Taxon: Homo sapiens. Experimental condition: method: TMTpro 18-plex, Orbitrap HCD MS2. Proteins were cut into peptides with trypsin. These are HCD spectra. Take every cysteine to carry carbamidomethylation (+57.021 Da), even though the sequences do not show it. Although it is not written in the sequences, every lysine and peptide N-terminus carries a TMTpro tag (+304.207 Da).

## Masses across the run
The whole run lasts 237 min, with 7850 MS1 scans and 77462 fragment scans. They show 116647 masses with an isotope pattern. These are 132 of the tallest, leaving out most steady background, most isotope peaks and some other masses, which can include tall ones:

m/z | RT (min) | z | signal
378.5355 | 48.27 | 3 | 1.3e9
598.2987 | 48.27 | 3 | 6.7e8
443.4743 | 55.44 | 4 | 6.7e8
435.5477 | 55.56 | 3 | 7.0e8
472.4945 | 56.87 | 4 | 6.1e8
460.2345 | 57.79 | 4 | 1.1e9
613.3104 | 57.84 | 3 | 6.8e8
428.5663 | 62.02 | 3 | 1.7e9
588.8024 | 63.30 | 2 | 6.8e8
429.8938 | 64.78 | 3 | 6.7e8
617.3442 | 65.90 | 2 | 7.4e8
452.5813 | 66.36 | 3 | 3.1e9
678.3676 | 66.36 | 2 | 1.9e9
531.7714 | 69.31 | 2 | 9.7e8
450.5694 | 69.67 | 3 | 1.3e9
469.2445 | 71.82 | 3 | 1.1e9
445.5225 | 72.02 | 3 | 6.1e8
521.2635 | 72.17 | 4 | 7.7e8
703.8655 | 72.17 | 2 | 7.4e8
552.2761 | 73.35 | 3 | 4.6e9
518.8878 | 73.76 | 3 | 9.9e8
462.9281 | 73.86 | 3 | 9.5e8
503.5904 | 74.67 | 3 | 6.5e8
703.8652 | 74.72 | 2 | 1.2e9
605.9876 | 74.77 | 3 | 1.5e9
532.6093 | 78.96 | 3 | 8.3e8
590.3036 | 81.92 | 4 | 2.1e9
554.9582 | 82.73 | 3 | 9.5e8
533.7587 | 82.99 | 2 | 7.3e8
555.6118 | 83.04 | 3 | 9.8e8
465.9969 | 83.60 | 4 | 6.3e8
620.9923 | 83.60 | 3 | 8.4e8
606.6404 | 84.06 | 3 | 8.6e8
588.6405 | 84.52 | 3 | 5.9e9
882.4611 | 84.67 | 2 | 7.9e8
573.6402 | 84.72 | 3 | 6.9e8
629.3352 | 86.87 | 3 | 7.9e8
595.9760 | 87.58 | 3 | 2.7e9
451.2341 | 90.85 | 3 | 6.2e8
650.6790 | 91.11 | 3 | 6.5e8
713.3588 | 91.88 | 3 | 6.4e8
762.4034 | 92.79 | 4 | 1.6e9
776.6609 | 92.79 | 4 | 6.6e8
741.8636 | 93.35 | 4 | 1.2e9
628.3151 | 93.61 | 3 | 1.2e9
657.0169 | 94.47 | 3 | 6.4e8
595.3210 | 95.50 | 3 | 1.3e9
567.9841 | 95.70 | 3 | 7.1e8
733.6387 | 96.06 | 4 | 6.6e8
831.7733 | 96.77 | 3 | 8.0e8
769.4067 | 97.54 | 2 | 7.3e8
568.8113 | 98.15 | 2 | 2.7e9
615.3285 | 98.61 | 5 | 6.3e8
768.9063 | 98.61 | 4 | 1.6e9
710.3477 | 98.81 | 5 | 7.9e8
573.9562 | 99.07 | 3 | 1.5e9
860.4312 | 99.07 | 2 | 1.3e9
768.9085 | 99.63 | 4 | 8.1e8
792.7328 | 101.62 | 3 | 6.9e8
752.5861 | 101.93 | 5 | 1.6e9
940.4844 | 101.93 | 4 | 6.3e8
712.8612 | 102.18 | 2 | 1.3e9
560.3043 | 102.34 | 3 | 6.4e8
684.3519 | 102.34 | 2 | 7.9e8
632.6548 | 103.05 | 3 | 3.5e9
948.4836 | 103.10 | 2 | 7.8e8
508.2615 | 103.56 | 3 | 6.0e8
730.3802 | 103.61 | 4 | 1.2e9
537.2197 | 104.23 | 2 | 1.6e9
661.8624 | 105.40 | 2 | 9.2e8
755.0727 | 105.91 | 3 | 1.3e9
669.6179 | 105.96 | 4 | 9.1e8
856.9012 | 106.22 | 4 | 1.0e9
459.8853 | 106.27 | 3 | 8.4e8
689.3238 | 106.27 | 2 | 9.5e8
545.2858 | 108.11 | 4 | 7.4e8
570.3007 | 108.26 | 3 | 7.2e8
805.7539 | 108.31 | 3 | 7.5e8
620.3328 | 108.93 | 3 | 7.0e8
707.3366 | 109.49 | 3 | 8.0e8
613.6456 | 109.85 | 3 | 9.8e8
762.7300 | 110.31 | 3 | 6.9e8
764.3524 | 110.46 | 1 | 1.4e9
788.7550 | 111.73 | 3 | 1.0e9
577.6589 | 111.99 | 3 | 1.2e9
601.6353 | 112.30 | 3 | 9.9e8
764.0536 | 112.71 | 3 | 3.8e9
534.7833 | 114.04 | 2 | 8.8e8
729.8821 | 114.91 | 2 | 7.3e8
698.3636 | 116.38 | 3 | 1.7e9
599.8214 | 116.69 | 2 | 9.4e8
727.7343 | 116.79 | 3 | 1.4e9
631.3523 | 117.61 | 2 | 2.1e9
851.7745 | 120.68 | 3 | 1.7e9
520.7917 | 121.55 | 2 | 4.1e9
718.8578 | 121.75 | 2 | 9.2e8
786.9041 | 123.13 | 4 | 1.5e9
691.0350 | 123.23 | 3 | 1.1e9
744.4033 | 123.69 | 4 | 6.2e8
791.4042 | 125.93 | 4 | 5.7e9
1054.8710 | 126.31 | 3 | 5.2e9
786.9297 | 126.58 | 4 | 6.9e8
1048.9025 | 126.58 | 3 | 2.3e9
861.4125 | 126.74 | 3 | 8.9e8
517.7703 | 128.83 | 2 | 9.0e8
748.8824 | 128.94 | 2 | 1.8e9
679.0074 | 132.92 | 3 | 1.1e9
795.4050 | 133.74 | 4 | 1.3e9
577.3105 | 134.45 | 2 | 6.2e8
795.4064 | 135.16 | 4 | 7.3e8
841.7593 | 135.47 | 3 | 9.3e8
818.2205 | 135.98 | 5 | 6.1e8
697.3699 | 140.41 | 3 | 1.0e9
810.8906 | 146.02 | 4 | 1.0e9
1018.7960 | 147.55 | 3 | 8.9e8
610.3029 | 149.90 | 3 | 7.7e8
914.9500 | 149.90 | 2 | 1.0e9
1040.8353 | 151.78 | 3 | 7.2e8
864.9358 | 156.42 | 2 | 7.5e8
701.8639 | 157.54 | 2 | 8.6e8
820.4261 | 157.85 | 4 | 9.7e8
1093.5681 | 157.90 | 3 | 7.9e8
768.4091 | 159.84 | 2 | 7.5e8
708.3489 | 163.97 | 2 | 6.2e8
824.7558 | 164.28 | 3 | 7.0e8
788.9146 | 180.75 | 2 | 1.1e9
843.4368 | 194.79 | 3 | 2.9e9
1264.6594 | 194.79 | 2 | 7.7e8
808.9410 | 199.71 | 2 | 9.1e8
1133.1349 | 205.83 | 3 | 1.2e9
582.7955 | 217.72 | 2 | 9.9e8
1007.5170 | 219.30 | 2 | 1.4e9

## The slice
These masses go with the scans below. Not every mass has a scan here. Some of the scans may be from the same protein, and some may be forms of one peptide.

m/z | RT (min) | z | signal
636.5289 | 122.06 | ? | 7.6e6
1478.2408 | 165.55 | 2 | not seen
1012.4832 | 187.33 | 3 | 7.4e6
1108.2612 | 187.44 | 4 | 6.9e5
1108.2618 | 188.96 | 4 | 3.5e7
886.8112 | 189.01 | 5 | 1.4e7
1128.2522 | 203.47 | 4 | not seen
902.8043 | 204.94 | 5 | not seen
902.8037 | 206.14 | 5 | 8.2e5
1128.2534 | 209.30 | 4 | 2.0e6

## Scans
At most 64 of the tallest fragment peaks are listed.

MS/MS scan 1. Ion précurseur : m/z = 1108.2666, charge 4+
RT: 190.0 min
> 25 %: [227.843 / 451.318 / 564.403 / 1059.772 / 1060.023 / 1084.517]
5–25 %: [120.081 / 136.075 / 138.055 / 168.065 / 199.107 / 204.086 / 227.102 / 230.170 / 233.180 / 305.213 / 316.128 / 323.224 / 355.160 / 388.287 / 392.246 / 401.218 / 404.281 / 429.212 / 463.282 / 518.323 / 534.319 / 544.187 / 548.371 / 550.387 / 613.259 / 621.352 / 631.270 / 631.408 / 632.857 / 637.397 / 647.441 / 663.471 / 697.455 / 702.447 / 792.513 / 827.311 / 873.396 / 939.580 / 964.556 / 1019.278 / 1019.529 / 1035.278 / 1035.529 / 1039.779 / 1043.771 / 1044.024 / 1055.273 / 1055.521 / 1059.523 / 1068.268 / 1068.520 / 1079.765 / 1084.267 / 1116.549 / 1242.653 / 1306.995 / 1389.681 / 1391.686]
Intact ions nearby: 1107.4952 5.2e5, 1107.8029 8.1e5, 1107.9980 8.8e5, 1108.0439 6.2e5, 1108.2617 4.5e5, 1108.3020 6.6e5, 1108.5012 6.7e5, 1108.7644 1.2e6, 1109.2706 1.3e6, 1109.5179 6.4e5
Peaks accounted for: none made
Best candidate: not identified

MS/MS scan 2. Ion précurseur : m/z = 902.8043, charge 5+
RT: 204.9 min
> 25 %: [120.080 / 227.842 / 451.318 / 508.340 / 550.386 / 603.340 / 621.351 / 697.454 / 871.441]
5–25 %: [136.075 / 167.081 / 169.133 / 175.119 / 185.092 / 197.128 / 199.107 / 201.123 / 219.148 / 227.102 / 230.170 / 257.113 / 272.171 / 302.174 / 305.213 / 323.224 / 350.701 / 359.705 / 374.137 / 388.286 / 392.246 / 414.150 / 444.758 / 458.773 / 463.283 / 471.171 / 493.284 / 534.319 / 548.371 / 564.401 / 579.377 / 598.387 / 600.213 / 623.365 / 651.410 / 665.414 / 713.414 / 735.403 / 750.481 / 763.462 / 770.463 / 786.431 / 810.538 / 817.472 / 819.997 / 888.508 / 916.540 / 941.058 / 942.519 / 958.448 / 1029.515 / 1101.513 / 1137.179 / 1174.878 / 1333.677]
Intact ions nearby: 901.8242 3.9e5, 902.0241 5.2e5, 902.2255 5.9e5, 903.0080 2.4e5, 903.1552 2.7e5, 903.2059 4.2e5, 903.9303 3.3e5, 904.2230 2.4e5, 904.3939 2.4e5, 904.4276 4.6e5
Peaks accounted for: none made
Best candidate: no reliable match

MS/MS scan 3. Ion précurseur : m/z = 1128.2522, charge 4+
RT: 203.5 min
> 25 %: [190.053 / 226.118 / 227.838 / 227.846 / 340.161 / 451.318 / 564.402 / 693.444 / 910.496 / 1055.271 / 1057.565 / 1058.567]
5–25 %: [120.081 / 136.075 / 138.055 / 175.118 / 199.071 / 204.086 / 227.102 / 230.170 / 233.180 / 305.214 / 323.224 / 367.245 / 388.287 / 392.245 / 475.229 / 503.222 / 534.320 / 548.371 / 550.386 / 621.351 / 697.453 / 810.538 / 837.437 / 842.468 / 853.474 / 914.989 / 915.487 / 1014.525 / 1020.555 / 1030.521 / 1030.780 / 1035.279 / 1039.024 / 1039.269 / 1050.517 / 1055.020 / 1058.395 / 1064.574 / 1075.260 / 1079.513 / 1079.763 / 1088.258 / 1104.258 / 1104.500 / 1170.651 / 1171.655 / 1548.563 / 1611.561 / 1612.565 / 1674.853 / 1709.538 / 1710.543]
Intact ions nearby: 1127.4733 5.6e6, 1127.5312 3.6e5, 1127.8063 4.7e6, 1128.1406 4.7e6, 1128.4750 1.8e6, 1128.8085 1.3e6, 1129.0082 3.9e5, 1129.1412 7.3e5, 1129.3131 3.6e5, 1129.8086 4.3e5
Peaks accounted for: none made
Best candidate: not identified

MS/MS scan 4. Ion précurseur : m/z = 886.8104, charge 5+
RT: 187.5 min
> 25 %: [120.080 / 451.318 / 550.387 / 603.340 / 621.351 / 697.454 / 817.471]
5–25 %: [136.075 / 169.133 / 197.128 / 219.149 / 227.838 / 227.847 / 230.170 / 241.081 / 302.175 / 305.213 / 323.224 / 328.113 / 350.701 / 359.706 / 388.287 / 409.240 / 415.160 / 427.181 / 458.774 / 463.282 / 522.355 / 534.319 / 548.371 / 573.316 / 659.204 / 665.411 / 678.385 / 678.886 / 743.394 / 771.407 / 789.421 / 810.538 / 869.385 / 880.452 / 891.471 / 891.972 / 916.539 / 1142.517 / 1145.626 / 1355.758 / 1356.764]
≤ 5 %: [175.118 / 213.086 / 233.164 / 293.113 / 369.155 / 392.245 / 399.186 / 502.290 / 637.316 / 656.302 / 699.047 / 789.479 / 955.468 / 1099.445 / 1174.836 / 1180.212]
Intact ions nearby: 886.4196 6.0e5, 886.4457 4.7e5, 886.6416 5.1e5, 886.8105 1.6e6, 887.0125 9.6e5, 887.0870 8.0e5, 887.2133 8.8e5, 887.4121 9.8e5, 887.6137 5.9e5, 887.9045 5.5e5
Peaks accounted for: 451.32 y1, 550.39 y2, 697.45 y3, 810.54 y4, 392.25 b1, 463.28 b2, 534.32 b3, 621.35 b4, 817.47 b6, 916.54 b7, 603.34 b4-H2O, 880.45 b15-H3PO4²⁺, 789.48 a6, 169.13 int. PV-CO, 197.13 int. PV, 293.11 int. YE, 120.08 imm F, 136.08 imm Y, 305.21 cleaved tag
Best candidate: SAASPVVSS[+79.9663]M[+15.9949]PERASESS[+79.9663]S[+79.9663]EEKDDYEIFVK - 0.05; or SAASPVVSS[+79.9663]M[+15.9949]PERASES[+79.9663]S[+79.9663]SEEKDDYEIFVK - 0.05; or SAASPVVSS[+79.9663]M[+15.9949]PERASESS[+79.9663]SEEKDDY[+79.9663]EIFVK - 0.05; or SAASPVVSS[+79.9663]M[+15.9949]PERASES[+79.9663]SS[+79.9663]EEKDDYEIFVK - 0.05
The fragments leave the site open.

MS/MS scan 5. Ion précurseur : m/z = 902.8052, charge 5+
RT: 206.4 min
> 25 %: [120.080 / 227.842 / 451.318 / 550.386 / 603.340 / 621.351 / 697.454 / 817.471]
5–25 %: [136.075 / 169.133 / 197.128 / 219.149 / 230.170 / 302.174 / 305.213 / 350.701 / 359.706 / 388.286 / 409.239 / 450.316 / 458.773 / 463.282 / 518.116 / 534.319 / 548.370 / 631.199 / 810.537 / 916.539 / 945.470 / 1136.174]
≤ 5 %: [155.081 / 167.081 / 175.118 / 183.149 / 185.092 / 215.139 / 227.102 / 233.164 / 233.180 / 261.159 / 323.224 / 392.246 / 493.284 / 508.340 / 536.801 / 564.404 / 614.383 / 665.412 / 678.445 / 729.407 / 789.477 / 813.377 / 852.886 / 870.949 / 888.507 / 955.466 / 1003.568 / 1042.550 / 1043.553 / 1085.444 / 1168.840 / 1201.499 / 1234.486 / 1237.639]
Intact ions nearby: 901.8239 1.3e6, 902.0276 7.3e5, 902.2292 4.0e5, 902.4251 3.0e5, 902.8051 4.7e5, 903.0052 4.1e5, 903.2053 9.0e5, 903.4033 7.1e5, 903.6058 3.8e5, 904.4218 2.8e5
Peaks accounted for: 451.32 y1, 550.39 y2, 697.45 y3, 810.54 y4, 392.25 b1, 463.28 b2, 534.32 b3, 621.35 b4, 817.47 b6, 916.54 b7, 1003.57 b8, 1237.64 b10, 603.34 b4-H2O, 789.48 a6, 167.08 int. SP-H2O, 169.13 int. PV-CO, 185.09 int. SP, 197.13 int. PV, 227.10 int. PE, 233.16 int. IF-CO, 261.16 int. IF, 120.08 imm F, 136.08 imm Y, 305.21 cleaved tag
Best candidate: SAASPVVSSM[+15.9949]PERAS[+79.9663]ES[+79.9663]S[+79.9663]S[+79.9663]EEKDDYEIFVK - 0.10; or SAASPVVSSM[+15.9949]PERAS[+79.9663]ES[+79.9663]S[+79.9663]SEEKDDY[+79.9663]EIFVK - 0.05; or SAASPVVSSM[+15.9949]PERAS[+79.9663]ESS[+79.9663]S[+79.9663]EEKDDY[+79.9663]EIFVK - 0.05; or SAASPVVSSM[+15.9949]PERAS[+79.9663]ES[+79.9663]SS[+79.9663]EEKDDY[+79.9663]EIFVK - 0.05
The fragments leave the site open.

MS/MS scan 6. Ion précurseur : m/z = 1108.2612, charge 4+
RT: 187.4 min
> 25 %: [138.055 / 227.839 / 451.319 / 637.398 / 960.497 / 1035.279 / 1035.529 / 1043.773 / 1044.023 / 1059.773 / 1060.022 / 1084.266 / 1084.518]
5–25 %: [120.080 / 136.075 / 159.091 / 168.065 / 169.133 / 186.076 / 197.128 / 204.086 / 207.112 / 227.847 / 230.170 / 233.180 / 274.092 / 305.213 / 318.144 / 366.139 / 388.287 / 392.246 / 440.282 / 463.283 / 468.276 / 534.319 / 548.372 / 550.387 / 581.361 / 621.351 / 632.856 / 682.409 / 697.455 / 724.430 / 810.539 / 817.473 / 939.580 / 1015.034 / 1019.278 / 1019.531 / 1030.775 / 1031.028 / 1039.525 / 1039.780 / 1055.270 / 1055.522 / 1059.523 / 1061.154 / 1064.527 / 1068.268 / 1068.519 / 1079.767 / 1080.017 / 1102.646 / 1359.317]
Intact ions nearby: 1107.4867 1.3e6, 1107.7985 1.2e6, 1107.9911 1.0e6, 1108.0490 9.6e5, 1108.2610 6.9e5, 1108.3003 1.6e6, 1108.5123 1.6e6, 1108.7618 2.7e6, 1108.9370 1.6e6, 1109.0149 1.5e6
Peaks accounted for: 451.32 y1, 550.39 y2, 697.46 y3, 810.54 y4, 939.58 y5, 1102.65 y6, 392.25 b1, 463.28 b2, 534.32 b3, 621.35 b4, 817.47 b6, 366.14 int. VVS[+79.9663], 120.08 imm F, 136.08 imm Y, 305.21 cleaved tag
Best candidate: SAASPVVS[+79.9663]S[+79.9663]M[+15.9949]PERASES[+79.9663]SSEEKDDYEIFVK - 0.05; or SAASPVVS[+79.9663]S[+79.9663]M[+15.9949]PERASESS[+79.9663]SEEKDDYEIFVK - 0.05; or SAASPVVS[+79.9663]S[+79.9663]M[+15.9949]PERAS[+79.9663]ESSSEEKDDYEIFVK - 0.05; or SAASPVVS[+79.9663]S[+79.9663]M[+15.9949]PERASESSS[+79.9663]EEKDDYEIFVK - 0.05
The fragments leave the site open.

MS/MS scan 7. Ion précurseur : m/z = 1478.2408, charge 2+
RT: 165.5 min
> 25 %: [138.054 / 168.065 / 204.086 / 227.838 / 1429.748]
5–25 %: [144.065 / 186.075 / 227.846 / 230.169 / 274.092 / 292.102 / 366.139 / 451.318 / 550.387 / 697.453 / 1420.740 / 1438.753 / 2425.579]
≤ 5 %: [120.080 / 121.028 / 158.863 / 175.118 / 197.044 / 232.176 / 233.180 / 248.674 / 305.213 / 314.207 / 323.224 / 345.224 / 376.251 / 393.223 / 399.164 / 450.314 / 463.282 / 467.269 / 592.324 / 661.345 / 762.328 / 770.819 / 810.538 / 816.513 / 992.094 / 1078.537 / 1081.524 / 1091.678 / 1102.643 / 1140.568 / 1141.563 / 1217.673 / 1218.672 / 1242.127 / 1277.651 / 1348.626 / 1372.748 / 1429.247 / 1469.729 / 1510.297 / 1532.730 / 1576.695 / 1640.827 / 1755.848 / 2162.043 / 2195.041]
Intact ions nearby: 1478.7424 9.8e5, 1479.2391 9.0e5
Peaks accounted for: 451.32 y1, 550.39 y2, 697.45 y3, 810.54 y4, 1102.64 y6, 1217.67 y7, 376.25 b1, 463.28 b2, 592.32 b3, 661.35 b4-H3PO4, 1640.83 b10-H3PO4, 1755.85 b11-H3PO4, 1429.25 precursor-H3PO4²⁺, 1469.73 precursor-NH3²⁺, 120.08 imm F, 305.21 cleaved tag, 1218.67 y7+i
Best candidate: ASES[+79.9663]SSEEKDDYEIFVK - 0.55; or ASESS[+79.9663]SEEKDDYEIFVK - 0.20; or ASESSS[+79.9663]EEKDDYEIFVK - 0.10
The fragments leave the site open.

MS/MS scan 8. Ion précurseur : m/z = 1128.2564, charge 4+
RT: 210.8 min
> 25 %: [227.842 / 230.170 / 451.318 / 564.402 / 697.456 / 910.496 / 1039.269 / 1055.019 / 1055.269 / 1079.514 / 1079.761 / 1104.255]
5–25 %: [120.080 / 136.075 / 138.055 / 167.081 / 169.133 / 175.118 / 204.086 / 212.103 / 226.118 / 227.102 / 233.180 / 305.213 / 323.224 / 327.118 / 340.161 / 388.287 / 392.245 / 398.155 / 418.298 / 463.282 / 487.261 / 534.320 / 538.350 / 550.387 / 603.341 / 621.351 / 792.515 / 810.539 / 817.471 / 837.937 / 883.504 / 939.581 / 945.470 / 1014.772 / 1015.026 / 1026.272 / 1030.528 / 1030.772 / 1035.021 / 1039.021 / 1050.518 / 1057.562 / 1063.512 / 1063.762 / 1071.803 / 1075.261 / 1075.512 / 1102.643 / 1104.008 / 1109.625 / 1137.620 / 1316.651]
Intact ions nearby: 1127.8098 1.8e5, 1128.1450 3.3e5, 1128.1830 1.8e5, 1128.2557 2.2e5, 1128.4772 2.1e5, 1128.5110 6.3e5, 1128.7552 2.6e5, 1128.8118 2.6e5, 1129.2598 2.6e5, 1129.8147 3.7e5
Peaks accounted for: 451.32 y1, 550.39 y2, 697.46 y3, 810.54 y4, 939.58 y5, 1102.64 y6, 392.25 b1, 463.28 b2, 534.32 b3, 621.35 b4, 817.47 b6, 603.34 b4-H2O, 120.08 imm F, 136.08 imm Y, 305.21 cleaved tag
Best candidate: SAASPVVS[+79.9663]S[+79.9663]M[+15.9949]PERAS[+79.9663]ES[+79.9663]SSEEKDDYEIFVK - 0.10; or SAASPVVS[+79.9663]S[+79.9663]M[+15.9949]PERASES[+79.9663]S[+79.9663]SEEKDDYEIFVK - 0.10; or SAASPVVS[+79.9663]S[+79.9663]M[+15.9949]PERAS[+79.9663]ESS[+79.9663]SEEKDDYEIFVK - 0.05; or SAASPVVS[+79.9663]S[+79.9663]M[+15.9949]PERASESS[+79.9663]S[+79.9663]EEKDDYEIFVK - 0.05
The fragments leave the site open.

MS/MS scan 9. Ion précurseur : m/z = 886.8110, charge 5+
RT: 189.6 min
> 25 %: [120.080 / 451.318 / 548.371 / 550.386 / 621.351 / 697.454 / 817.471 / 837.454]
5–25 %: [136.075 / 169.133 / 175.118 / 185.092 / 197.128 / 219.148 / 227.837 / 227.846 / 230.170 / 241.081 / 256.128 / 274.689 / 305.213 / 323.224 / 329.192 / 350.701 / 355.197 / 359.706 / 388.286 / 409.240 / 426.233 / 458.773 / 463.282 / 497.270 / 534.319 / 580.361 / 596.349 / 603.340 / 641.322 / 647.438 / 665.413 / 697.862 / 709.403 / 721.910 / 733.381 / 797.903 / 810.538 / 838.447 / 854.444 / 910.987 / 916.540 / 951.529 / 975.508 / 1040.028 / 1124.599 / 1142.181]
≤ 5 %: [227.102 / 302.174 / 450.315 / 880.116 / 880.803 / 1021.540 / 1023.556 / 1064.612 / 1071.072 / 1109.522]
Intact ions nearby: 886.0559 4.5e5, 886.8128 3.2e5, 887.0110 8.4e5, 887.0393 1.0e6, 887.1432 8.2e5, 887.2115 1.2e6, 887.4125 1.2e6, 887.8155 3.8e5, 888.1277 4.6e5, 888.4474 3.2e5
Peaks accounted for: none made
Best candidate: no confident match

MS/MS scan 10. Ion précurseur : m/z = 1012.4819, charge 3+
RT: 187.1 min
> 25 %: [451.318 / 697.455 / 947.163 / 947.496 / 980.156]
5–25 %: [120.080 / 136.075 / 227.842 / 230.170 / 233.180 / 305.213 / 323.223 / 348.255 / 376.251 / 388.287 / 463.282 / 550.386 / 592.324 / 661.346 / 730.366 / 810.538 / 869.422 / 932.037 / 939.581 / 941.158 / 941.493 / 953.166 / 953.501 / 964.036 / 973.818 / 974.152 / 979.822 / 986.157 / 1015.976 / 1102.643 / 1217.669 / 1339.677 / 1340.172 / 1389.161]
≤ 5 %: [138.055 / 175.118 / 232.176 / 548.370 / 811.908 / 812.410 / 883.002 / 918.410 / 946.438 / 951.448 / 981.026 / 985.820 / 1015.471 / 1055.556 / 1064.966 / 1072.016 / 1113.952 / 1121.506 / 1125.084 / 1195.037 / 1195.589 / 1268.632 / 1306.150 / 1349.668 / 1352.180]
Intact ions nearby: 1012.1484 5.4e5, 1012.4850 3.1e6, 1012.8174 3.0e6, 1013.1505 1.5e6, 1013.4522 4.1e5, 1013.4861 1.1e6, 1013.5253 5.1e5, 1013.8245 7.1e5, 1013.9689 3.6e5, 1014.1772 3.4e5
Peaks accounted for: 451.32 y1, 550.39 y2, 697.46 y3, 810.54 y4, 939.58 y5, 1102.64 y6, 1217.67 y7, 883.00 y9²⁺, 1055.56 y12²⁺, 376.25 b1, 463.28 b2, 592.32 b3, 661.35 b4-H3PO4, 918.41 b11-H3PO4²⁺, 348.26 a1, 979.82 precursor-H3PO4³⁺, 120.08 imm F, 136.08 imm Y, 305.21 cleaved tag
Best candidate: ASES[+79.9663]S[+79.9663]SEEKDDYEIFVK - 0.60; or ASES[+79.9663]SS[+79.9663]EEKDDYEIFVK - 0.25; or ASESS[+79.9663]S[+79.9663]EEKDDYEIFVK - 0.15
The fragments leave the site open.

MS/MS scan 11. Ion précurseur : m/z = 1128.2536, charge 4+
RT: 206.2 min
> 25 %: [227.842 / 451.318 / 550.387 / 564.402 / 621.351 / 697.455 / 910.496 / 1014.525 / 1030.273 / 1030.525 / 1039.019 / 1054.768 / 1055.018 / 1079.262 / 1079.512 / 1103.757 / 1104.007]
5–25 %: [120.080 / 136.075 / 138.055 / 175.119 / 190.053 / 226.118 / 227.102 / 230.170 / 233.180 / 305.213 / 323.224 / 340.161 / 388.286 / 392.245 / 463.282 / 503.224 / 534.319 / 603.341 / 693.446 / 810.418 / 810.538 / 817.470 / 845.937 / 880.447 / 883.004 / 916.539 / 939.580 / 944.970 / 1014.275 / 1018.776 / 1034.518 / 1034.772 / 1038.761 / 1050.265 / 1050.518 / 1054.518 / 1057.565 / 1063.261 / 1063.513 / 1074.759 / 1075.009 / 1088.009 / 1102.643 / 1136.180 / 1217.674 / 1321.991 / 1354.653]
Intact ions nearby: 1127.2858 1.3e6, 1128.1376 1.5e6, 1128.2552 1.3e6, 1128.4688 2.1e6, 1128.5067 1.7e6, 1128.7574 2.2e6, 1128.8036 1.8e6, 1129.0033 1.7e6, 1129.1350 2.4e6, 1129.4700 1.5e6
Peaks accounted for: 451.32 y1, 550.39 y2, 697.46 y3, 810.54 y4, 939.58 y5, 1102.64 y6, 1217.67 y7, 883.00 y9²⁺, 392.25 b1, 463.28 b2, 534.32 b3, 621.35 b4, 817.47 b6, 916.54 b7, 810.42 b13²⁺, 845.94 b14²⁺, 603.34 b4-H2O, 880.45 b15-H3PO4²⁺, 944.97 b16-H3PO4²⁺, 1103.76 precursor-H3PO4⁴⁺, 120.08 imm F, 136.08 imm Y, 305.21 cleaved tag, 1104.01 precursor-H3PO4⁴⁺+i
Best candidate: SAASPVVSSM[+15.9949]PERAS[+79.9663]ES[+79.9663]S[+79.9663]S[+79.9663]EEKDDYEIFVK - 0.75; or SAASPVVS[+79.9663]SM[+15.9949]PERASES[+79.9663]S[+79.9663]S[+79.9663]EEKDDYEIFVK - 0.05; or SAASPVVSS[+79.9663]M[+15.9949]PERASES[+79.9663]S[+79.9663]S[+79.9663]EEKDDYEIFVK - 0.05
The fragments leave the site open.

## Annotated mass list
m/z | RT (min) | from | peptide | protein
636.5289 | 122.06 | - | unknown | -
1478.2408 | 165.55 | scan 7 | ASES[+79.9663]SSEEKDDYEIFVK (site uncertain) | SON
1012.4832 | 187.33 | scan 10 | ASES[+79.9663]S[+79.9663]SEEKDDYEIFVK (site uncertain) | SON
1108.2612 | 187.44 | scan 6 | SAASPVVS[+79.9663]S[+79.9663]M[+15.9949]PERASES[+79.9663]SSEEKDDYEIFVK (only a guess) | SON, if the peptide is right
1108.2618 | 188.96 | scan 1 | unknown | -
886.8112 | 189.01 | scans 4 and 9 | SAASPVVSS[+79.9663]M[+15.9949]PERASESS[+79.9663]S[+79.9663]EEKDDYEIFVK (only a guess) | SON, if the peptide is right
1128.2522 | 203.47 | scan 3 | unknown | -
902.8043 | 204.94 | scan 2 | unknown | -
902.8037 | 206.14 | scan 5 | SAASPVVSSM[+15.9949]PERAS[+79.9663]ES[+79.9663]S[+79.9663]S[+79.9663]EEKDDYEIFVK (only a guess) | SON, if the peptide is right
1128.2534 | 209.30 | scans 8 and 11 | SAASPVVSSM[+15.9949]PERAS[+79.9663]ES[+79.9663]S[+79.9663]S[+79.9663]EEKDDYEIFVK (site uncertain) | SON

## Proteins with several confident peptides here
- Scans 7, 10 and 11: 2 peptides of Protein SON (SON, P18583). These scans cover residues 1766-1795 of its 2426 residues. Scans 4, 5, 6 and 8 may belong here too.